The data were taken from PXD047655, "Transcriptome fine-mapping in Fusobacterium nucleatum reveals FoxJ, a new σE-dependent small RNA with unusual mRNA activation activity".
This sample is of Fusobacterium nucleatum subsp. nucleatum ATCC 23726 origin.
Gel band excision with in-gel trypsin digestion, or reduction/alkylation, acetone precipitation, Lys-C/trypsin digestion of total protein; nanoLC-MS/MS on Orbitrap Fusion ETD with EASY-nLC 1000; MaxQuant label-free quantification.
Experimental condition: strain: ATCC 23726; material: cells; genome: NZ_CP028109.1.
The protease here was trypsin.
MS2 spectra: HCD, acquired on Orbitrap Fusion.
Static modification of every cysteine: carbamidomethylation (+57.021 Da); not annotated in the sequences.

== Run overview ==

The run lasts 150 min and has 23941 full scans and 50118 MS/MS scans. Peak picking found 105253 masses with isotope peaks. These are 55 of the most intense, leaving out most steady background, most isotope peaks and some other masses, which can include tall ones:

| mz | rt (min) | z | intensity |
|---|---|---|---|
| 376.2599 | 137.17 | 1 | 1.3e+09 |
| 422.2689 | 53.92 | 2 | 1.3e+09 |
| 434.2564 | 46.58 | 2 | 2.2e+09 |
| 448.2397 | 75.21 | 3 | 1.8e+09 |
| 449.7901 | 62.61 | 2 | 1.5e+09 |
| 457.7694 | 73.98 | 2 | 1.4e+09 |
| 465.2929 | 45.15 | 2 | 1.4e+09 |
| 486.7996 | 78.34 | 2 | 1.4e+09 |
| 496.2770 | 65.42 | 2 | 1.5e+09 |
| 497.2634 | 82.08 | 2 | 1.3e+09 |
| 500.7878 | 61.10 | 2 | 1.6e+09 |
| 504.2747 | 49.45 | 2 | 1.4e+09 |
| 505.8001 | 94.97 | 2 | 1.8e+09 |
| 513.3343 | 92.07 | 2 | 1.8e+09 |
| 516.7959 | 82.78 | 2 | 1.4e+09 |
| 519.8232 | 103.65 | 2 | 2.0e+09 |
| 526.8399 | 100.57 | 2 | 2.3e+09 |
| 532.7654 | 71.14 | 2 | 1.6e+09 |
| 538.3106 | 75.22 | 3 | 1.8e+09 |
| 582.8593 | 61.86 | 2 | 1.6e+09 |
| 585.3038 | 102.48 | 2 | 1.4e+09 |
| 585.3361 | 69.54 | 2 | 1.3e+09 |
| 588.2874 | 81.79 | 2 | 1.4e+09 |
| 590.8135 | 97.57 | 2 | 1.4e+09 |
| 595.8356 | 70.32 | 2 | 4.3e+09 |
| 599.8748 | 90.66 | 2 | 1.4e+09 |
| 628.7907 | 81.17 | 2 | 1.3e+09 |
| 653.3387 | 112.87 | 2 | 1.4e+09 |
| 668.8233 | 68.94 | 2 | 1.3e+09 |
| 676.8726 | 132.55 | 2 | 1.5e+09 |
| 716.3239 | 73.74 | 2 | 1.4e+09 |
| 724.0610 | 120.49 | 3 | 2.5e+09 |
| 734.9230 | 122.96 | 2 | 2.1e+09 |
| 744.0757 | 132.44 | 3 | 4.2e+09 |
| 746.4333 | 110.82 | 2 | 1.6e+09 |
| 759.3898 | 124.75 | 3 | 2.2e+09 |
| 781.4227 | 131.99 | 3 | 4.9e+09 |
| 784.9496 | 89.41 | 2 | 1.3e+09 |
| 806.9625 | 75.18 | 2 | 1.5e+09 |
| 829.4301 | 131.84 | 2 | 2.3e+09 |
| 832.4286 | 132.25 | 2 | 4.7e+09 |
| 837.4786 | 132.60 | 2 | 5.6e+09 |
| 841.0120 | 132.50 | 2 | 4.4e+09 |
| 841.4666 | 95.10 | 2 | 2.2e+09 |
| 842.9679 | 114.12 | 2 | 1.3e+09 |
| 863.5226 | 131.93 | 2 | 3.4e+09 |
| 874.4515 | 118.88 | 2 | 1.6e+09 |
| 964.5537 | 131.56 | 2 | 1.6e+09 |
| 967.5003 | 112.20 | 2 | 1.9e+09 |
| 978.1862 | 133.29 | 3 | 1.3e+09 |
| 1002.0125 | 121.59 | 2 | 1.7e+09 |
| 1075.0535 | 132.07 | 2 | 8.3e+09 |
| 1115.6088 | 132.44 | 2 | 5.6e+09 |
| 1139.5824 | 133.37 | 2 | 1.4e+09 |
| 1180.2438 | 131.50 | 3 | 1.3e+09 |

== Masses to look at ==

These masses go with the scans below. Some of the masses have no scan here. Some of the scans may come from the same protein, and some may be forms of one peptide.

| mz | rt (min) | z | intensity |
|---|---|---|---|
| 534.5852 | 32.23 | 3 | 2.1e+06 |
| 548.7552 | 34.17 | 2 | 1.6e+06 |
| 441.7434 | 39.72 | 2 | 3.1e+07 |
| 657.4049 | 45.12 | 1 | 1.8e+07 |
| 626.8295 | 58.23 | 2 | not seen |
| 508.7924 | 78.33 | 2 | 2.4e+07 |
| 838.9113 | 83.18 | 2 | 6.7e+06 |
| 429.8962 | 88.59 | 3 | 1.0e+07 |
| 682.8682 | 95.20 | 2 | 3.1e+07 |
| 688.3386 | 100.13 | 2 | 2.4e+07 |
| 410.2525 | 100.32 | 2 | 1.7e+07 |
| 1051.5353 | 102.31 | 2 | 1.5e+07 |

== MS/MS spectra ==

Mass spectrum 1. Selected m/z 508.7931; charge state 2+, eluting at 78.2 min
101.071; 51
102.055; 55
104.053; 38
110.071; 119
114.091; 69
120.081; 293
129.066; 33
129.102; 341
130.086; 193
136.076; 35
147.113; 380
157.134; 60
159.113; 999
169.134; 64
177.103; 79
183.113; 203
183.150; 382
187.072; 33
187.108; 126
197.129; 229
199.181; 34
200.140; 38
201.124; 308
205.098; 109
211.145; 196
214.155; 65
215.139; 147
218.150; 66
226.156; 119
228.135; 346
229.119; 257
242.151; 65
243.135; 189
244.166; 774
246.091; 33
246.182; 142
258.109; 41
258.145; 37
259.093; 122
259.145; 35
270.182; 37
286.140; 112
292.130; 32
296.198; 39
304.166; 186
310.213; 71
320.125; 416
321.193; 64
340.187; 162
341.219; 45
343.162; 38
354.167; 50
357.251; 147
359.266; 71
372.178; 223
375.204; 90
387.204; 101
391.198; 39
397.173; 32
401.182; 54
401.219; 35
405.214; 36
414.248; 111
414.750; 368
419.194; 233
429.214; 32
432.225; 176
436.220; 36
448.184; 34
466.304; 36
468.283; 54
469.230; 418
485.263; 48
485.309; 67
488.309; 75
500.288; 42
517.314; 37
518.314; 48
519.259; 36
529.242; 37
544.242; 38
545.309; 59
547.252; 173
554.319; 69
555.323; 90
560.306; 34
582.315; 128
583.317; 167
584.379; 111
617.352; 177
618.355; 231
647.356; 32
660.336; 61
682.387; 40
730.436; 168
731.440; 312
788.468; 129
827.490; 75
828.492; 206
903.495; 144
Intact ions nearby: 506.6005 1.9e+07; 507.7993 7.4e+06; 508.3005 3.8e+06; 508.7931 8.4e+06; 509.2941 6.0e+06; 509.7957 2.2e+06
Sequences that fit:
  IDGFVQIPK: 99%
Assigned peaks: 244.166 (y2); 320.125 (DGF internal); 147.113 (y1); 129.102 (y1-H2O); 731.440 (y6); 201.124 (a2); 120.081 (immonium F); 229.119 (b2); 419.194 (DGFV internal); 130.086 (y1-NH3); 304.166 (GFV internal); 432.225 (GFVQ internal); 357.251 (y3); 903.495 (y8); 788.468 (y7); 226.156 (y2-H2O); 286.140 (b3); 584.379 (y5); 375.204 (FVQ internal); 485.309 (y4); 660.336 (b6); 468.283 (y4-NH3); 101.071 (immonium Q); 341.219 (VQI internal); 258.145 (a3)
Another precursor seems to contribute: SVPLEEIVK, charge 2, m/z 507.30; its peaks: 187.108 (b2); 246.182 (y2); 359.266 (y3); 488.309 (y4); 617.352 (y5); 730.436 (y6); 827.490 (y7)

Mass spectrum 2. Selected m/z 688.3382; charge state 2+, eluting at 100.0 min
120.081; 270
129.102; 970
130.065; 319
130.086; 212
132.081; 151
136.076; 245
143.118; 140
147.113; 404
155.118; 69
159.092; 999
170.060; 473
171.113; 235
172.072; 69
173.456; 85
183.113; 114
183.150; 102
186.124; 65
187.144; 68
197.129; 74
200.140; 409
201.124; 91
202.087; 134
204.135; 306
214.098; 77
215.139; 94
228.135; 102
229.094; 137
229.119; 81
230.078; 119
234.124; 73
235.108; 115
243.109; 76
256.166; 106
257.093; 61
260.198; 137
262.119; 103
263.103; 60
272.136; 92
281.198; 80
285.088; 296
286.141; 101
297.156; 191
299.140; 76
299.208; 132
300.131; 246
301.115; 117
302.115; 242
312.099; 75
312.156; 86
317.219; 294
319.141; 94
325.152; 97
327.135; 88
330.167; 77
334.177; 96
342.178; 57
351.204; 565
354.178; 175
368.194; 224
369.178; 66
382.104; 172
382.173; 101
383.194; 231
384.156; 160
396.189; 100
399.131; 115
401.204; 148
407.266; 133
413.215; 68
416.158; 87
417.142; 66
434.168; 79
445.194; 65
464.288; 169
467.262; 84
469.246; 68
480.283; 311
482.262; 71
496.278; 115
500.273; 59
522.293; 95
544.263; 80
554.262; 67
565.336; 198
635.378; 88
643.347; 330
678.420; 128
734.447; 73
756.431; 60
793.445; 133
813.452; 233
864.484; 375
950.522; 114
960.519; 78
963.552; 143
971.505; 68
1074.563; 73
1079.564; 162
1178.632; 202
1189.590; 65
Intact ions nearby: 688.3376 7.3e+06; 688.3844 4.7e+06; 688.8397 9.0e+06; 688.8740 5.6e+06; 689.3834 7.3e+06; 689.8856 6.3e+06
Sequences that fit:
  WDNFGIYYGIK: 99%
Assigned peaks: 159.092 (immonium W); 129.102 (y1-H2O); 147.113 (y1); 643.347 (y5); 480.283 (y4); 317.219 (y3); 120.081 (immonium F); 136.076 (immonium Y); 302.115 (b2); 813.452 (y7); 130.086 (y1-NH3); 384.156 (YYG internal); 260.198 (y2); 299.208 (y3-H2O); 399.131 (b3-NH3); 334.177 (GIY internal); 319.141 (NFG internal); 416.158 (b3); 434.168 (DNFG internal); 960.519 (y8); 1074.563 (y9); 1189.590 (y10); 756.431 (y6)

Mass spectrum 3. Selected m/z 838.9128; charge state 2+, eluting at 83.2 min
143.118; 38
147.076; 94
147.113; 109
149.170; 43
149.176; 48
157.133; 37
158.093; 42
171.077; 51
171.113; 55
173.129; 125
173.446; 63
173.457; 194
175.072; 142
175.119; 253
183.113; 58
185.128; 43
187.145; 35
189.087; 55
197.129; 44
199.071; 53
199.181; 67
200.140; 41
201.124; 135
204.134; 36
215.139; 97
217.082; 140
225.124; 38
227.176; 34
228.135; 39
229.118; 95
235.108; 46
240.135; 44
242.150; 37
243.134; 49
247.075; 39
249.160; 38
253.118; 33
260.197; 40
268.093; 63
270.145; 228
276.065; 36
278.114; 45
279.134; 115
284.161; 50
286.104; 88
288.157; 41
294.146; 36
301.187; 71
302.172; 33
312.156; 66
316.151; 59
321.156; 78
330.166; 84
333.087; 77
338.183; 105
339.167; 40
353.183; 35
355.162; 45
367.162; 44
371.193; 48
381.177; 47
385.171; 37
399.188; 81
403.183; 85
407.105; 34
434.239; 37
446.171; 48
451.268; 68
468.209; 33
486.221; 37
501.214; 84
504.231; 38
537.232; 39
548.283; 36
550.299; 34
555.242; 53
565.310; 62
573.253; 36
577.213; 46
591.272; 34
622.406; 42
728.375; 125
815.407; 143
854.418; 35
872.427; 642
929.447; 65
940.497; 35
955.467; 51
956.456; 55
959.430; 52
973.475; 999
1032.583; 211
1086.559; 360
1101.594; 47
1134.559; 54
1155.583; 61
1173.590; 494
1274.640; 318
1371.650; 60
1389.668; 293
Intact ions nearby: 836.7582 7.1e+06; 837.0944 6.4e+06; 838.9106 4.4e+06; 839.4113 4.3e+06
Sequences that fit:
  SSLDTSLTGSYNLYR: 99%
Assigned peaks: 973.475 (y8); 872.427 (y7); 1173.590 (y10); 1086.559 (y9); 1274.640 (y11); 1389.668 (y12); 175.119 (y1); 270.145 (b3-H2O); 815.407 (y6); 175.072 (b2); 217.082 (DT internal); 201.124 (SL internal); 728.375 (y5); 173.129 (SL-CO internal); 338.183 (y2); 215.139 (LT internal); 229.118 (LD internal); 147.076 (a2); 403.183 (b4); 330.166 (LDT internal); 321.156 (y2-NH3); 451.268 (y3); 312.156 (LDT-H2O internal); 565.310 (y4); 1155.583 (y10-H2O); 1371.650 (y12-H2O); 316.151 (SLD internal); 183.113 (SL-H2O internal); 189.087 (TS internal); 956.456 (y8-NH3); 199.071 (DT-H2O internal); 955.467 (y8-H2O); 171.077 (TS-H2O internal); 284.161 (TSL-H2O internal); 278.114 (YN internal); 197.129 (LT-H2O internal); 158.093 (y1-NH3); 200.140 (NL-CO internal); 288.157 (b3); 228.135 (NL internal); 504.231 (b5); 486.221 (b5-H2O); 385.171 (b4-H2O); 434.239 (y3-NH3); 548.283 (y4-NH3); 573.253 (b6-H2O); 187.145 (LT-CO internal); 854.418 (y7-H2O); 302.172 (TSL internal)

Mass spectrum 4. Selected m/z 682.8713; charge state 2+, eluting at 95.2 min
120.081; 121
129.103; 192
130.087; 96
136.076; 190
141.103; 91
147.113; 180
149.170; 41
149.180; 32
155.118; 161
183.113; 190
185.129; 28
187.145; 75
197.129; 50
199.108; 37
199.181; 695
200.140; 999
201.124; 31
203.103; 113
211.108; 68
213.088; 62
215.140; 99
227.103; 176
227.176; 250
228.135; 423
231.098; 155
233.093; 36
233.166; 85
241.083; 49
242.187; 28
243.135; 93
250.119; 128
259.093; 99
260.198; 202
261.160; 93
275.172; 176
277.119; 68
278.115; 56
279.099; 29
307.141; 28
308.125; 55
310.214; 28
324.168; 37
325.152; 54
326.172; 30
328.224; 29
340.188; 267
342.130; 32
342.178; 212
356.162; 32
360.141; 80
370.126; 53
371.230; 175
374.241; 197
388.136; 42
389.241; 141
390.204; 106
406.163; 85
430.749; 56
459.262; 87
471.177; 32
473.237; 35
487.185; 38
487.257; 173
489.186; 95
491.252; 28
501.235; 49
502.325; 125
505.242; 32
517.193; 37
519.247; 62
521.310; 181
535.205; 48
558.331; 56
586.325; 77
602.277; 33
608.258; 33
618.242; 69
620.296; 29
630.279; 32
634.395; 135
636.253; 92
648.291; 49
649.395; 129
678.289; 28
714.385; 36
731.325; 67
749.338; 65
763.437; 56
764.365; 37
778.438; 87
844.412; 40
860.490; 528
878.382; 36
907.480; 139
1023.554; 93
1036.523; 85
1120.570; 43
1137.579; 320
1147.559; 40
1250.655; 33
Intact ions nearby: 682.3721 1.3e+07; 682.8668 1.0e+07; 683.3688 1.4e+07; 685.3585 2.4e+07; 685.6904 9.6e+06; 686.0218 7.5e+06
Sequences that fit:
  NINYPELFVGAK: 90%
Assigned peaks: 200.140 (a2); 860.490 (y8); 228.135 (b2); 340.188 (PEL internal); 342.178 (b3); 374.241 (y4); 129.103 (y1-H2O); 136.076 (immonium Y); 521.310 (y5); 147.113 (y1); 275.172 (y3); 227.103 (PE internal); 487.257 (PELF internal); 634.395 (y6); 250.119 (NY-CO internal); 120.081 (immonium F); 390.204 (ELF internal); 215.140 (EL-CO internal); 130.087 (y1-NH3); 1023.554 (y9); 243.135 (EL internal); 261.160 (LF internal); 233.166 (LF-CO internal); 586.325 (PELFV internal); 211.108 (b2-NH3); 763.437 (y7); 278.115 (NY internal); 430.749 (y8^2); 325.152 (b3-NH3); 1120.570 (y10-NH3); 199.108 (PE-CO internal); 324.168 (b3-H2O); 505.242 (b4); 201.124 (y2-NH3)

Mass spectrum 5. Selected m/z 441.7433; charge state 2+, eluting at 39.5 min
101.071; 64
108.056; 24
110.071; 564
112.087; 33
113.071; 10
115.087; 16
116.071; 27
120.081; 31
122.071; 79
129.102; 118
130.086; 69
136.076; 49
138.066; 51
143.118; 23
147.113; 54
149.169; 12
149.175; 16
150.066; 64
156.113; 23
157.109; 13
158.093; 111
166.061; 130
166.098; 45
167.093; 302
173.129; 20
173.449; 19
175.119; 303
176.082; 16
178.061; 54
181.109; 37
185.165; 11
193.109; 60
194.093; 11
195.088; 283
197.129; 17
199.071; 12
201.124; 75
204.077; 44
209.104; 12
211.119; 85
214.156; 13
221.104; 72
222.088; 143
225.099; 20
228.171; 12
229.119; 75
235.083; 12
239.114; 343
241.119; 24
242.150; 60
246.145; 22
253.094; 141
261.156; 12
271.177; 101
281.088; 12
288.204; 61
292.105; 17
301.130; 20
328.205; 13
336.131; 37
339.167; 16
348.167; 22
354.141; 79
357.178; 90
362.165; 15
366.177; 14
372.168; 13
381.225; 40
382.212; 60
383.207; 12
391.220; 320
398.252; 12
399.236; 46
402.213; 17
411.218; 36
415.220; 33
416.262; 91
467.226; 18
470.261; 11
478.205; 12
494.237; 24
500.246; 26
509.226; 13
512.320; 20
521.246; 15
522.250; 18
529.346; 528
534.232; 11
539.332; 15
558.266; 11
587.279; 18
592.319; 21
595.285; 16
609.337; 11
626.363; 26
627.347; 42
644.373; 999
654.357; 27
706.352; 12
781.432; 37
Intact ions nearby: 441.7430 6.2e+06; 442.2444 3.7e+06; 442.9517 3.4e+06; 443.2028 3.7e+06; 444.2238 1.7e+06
Sequences that fit:
  THDLQLR: 50%
  THDIQLR: 50%
Leucine and isoleucine cannot be told apart here.
Assigned peaks, assuming the first: 644.373 (y5); 110.071 (immonium H); 529.346 (y4); 239.114 (b2); 391.220 (y6^2); 175.119 (y1); 253.094 (HD internal); 158.093 (y1-NH3); 271.177 (y2-NH3); 416.262 (y3); 357.178 (DLQ internal); 211.119 (a2); 354.141 (b3); 201.124 (DL-CO internal); 229.119 (DL internal); 221.104 (b2-H2O); 101.071 (immonium Q); 288.204 (y2); 382.212 (y6-H2O^2); 242.150 (LQ internal); 399.236 (y3-NH3); 627.347 (y5-NH3); 781.432 (y6); 336.131 (b3-H2O); 112.087 (immonium R-NH3); 626.363 (y5-H2O); 494.237 (HDLQ internal); 512.320 (y4-NH3); 225.099 (HD-CO internal); 467.226 (b4); 595.285 (b5); 366.177 (HDL internal); 214.156 (LQ-CO internal); 157.109 (y1-H2O); 398.252 (y3-H2O); 470.261 (DLQL internal)

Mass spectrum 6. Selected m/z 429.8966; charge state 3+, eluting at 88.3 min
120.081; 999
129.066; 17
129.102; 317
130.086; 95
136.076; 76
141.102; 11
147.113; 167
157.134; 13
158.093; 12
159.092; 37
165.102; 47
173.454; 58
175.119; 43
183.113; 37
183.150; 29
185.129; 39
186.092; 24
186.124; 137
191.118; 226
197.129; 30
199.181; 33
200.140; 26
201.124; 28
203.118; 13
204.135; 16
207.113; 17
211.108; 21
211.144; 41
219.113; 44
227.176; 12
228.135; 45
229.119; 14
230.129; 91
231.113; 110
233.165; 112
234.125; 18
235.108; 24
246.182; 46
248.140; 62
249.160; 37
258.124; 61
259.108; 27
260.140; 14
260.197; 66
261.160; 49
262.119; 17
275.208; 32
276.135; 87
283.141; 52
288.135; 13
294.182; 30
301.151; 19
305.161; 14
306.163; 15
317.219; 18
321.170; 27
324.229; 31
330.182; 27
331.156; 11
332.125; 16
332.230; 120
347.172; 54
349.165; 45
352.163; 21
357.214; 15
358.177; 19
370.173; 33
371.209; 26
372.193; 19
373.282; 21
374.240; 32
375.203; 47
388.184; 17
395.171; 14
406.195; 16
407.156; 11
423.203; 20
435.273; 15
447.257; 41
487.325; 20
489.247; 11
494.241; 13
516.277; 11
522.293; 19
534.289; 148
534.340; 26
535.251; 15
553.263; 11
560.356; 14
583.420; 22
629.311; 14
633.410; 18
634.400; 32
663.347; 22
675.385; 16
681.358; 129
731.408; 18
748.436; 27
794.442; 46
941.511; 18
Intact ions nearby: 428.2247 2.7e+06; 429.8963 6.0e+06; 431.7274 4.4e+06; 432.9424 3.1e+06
Sequences that fit:
  AFQFLFSDGKK: 99%
Assigned peaks: 120.081 (immonium F); 129.102 (y1-H2O); 191.118 (a2); 147.113 (y1); 534.289 (y5); 186.124 (GK internal); 681.358 (y6); 332.230 (y3); 233.165 (FL-CO internal); 130.086 (y1-NH3); 276.135 (FQ internal); 248.140 (FQ-CO internal); 347.172 (b3); 261.160 (FL internal); 794.442 (y7); 219.113 (b2); 447.257 (y4); 275.208 (y2); 235.108 (FS internal); 663.347 (y6-H2O); 423.203 (FQF internal); 301.151 (DGK internal); 941.511 (y8); 207.113 (FS-CO internal); 388.184 (SDGK internal); 494.241 (b4); 407.156 (FSDG internal); 516.277 (y5-H2O)

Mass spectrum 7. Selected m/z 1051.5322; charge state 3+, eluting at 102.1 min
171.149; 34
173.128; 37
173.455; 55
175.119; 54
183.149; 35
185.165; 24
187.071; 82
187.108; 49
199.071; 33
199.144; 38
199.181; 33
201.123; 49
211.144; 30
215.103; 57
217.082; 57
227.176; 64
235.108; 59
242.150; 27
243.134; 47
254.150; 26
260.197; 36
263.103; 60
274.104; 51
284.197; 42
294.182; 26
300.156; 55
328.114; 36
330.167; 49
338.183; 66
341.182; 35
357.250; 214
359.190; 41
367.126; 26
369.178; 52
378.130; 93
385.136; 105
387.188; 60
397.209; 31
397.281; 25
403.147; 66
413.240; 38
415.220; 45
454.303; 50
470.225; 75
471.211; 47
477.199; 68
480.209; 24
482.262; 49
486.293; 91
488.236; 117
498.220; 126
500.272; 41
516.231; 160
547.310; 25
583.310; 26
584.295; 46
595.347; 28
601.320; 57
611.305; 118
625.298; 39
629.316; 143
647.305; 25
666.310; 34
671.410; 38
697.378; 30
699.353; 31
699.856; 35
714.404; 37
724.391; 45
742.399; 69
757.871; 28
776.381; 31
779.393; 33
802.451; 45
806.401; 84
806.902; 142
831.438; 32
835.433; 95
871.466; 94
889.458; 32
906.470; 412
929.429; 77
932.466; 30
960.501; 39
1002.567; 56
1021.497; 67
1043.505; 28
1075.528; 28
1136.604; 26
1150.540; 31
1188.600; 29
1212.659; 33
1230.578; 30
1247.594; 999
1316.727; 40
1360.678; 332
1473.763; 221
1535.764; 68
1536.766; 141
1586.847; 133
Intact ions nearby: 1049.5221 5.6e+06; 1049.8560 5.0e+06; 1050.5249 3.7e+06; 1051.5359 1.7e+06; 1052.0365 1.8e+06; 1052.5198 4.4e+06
Sequences that fit: no confident match

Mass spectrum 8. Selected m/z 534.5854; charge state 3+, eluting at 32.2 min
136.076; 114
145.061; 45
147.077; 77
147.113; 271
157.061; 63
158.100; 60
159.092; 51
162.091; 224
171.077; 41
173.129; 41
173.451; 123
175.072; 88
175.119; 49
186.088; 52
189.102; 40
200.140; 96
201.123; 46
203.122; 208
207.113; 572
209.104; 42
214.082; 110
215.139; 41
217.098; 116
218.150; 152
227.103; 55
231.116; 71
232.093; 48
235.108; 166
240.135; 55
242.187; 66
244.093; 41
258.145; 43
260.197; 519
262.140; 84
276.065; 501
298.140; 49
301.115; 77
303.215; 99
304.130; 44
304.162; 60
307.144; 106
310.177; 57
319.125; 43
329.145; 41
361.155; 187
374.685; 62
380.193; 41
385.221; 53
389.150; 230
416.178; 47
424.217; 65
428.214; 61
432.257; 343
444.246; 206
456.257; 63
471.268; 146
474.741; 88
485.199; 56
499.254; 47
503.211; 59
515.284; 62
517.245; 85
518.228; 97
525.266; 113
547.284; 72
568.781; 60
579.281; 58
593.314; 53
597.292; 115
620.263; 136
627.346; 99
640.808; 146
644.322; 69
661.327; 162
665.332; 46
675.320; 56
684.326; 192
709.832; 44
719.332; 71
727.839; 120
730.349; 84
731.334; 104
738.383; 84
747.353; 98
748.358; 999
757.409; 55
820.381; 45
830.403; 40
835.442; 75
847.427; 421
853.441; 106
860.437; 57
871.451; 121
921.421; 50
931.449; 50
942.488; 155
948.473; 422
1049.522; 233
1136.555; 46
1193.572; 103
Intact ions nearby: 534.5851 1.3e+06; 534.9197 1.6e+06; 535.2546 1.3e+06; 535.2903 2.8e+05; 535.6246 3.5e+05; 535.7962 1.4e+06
Sequences that fit:
  FSSSGSTTVSNDERK: 99%
Assigned peaks: 748.358 (y6); 207.113 (a2); 948.473 (y8); 847.427 (y7); 432.257 (y3); 147.113 (y1); 1049.522 (y9); 684.326 (y13^2); 235.108 (b2); 661.327 (y5); 640.808 (y12^2); 727.839 (y14^2); 217.098 (b2-H2O); 597.292 (y11^2); 525.266 (y9^2); 214.082 (SSG-H2O internal); 731.334 (y6-NH3); 1193.572 (y11); 303.215 (y2); 175.072 (SS internal); 474.741 (y8^2); 730.349 (y6-H2O); 147.077 (SS-CO internal); 547.284 (y4); 719.332 (y14-NH3^2); 424.217 (y7^2); 157.061 (SS-H2O internal); 374.685 (y6^2); 568.781 (y10^2); 675.320 (y13-H2O^2); 931.449 (y8-NH3); 232.093 (SSG internal); 416.178 (VSND internal); 1136.555 (y10); 201.123 (TV internal); 145.061 (SG internal); 304.130 (b3-H2O); 319.125 (SSSG internal); 173.129 (TV-CO internal); 830.403 (y7-NH3)
Another precursor seems to contribute: MVELHAHTK, charge 2, m/z 533.28; its peaks: 231.116 (b2); 385.221 (y3); 456.257 (y4); 593.314 (y5); 835.442 (y7)

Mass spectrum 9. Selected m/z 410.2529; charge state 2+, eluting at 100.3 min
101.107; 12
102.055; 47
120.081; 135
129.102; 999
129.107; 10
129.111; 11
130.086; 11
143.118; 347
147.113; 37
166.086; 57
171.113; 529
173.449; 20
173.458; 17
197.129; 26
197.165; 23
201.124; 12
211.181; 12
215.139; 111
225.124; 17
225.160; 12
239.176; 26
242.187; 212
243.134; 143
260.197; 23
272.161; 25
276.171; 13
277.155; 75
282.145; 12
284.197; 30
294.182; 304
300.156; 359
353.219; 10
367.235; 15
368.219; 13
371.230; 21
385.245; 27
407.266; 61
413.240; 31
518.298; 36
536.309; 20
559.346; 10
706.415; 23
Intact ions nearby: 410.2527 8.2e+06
Sequences that fit:
  LGLELKF: 99%
Assigned peaks: 171.113 (b2); 300.156 (GLE internal); 143.118 (a2); 294.182 (y2); 242.187 (LK internal); 243.134 (LE internal); 120.081 (immonium F); 215.139 (LE-CO internal); 277.155 (y2-NH3); 407.266 (y3); 166.086 (y1); 102.055 (immonium E); 518.298 (y4-H2O); 413.240 (b4); 284.197 (b3); 385.245 (a4); 706.415 (y6); 371.230 (ELK internal); 536.309 (y4); 225.124 (LE-H2O internal); 276.171 (y2-H2O); 101.107 (immonium K); 282.145 (GLE-H2O internal); 353.219 (ELK-H2O internal)

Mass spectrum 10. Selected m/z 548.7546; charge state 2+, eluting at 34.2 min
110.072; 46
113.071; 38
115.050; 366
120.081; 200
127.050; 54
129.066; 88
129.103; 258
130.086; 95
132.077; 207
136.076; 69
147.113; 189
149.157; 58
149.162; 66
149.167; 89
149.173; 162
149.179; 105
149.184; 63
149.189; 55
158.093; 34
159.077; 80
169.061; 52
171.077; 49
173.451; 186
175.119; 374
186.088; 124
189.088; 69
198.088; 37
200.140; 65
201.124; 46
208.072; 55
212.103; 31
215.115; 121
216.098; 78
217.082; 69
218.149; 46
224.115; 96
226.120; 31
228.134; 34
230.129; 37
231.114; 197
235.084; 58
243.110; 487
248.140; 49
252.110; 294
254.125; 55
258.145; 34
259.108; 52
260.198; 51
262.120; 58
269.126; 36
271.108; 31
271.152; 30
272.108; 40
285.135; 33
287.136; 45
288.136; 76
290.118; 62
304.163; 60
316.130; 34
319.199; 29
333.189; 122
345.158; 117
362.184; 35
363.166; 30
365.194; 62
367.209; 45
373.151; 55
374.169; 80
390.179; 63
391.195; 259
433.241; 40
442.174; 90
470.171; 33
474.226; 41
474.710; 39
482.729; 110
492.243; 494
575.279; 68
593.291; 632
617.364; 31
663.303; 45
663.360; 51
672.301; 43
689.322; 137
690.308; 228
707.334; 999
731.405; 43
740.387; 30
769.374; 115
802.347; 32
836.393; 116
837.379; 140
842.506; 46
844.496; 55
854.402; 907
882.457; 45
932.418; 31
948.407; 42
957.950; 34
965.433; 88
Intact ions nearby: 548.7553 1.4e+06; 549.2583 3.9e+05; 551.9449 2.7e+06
Sequences that fit:
  GGQFNTTSER: 99%
Assigned peaks: 707.334 (y6); 854.402 (y7); 593.291 (y5); 492.243 (y4); 243.110 (b3); 175.119 (y1); 115.050 (b2); 391.195 (y3); 690.308 (y6-NH3); 120.081 (immonium F); 837.379 (y7-NH3); 689.322 (y6-H2O); 186.088 (GQ internal); 215.115 (a3); 345.158 (FNT-H2O internal); 836.393 (y7-H2O); 482.729 (y8-H2O^2); 965.433 (y8-NH3); 374.169 (y3-NH3); 216.098 (NT internal); 189.088 (TS internal); 217.082 (SE internal); 575.279 (y5-H2O); 390.179 (b4); 304.163 (y2); 262.120 (FN internal); 373.151 (b4-NH3); 171.077 (TS-H2O internal); 287.136 (y2-NH3); 198.088 (NT-H2O internal); 362.184 (a4); 158.093 (y1-NH3); 363.166 (FNT internal)

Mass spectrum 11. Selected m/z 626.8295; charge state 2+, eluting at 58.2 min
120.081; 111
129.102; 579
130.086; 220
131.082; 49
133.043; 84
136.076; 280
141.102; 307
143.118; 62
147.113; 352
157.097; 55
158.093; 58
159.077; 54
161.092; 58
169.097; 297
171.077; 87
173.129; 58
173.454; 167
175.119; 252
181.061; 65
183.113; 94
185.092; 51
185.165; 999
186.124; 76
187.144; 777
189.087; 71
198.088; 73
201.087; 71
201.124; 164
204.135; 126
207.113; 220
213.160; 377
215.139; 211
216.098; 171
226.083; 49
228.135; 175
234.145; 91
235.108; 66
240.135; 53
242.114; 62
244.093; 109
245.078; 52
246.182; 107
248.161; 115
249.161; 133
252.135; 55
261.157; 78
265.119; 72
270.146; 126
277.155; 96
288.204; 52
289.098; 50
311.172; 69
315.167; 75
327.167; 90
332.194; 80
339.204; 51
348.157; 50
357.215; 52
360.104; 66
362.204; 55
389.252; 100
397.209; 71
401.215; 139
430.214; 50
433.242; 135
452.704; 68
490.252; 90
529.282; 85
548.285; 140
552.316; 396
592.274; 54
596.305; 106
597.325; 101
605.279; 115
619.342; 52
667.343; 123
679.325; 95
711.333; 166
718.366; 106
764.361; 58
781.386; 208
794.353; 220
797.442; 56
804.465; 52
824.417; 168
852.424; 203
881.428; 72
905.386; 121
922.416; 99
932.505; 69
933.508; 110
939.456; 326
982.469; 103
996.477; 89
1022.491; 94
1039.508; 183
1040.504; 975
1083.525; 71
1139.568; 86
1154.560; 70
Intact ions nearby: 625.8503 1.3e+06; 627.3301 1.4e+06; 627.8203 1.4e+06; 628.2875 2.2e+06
Sequences that fit:
  IVTSANDYTIR: 99%
Assigned peaks: 185.165 (a2); 1040.504 (y9); 552.316 (y4); 213.160 (b2); 939.456 (y8); 136.076 (immonium Y); 175.119 (y1); 781.386 (y6); 852.424 (y7); 667.343 (y5); 389.252 (y3); 1022.491 (y9-H2O); 1139.568 (y10); 158.093 (y1-NH3); 764.361 (y6-NH3); 288.204 (y2)

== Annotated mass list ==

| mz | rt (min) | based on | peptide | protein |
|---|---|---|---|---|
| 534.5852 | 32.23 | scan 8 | FSSSGSTTVSNDERK | Outer membrane protein beta-barrel domain-containing protein (D5RD48) |
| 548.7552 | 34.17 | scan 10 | GGQFNTTSER | Outer membrane protein beta-barrel domain-containing protein (D5RD48) |
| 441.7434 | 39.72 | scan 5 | THDLQLR (I or L uncertain) | Outer membrane protein beta-barrel domain-containing protein (D5RD48) |
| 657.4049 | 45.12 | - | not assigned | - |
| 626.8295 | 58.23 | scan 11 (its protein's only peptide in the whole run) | IVTSANDYTIR | WD domain, G-beta repeat protein (D5RBL9) (rests on one peptide) |
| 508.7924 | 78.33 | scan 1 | IDGFVQIPK | Outer membrane protein beta-barrel domain-containing protein (D5RD48) |
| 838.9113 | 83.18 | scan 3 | SSLDTSLTGSYNLYR | Outer membrane protein beta-barrel domain-containing protein (D5RD48) |
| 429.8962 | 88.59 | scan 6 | AFQFLFSDGKK | pdxH3 |
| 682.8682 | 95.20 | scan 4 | NINYPELFVGAK | Outer membrane protein beta-barrel domain-containing protein (D5RD48) |
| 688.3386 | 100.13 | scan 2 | WDNFGIYYGIK | Outer membrane protein beta-barrel domain-containing protein (D5RD48) |
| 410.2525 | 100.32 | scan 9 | LGLELKF | Outer membrane protein beta-barrel domain-containing protein (D5RD48) |
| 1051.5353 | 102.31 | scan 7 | not assigned | - |

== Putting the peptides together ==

- Scans 1, 2, 3, 4, 5, 8, 9 and 10: 8 peptides of Outer membrane protein beta-barrel domain-containing protein (HMPREF0397_1133, D5RD48). These scans cover residues 39-57, 68-90, 106-112, 157-171, 208-222 and 262-268 of its 268 residues.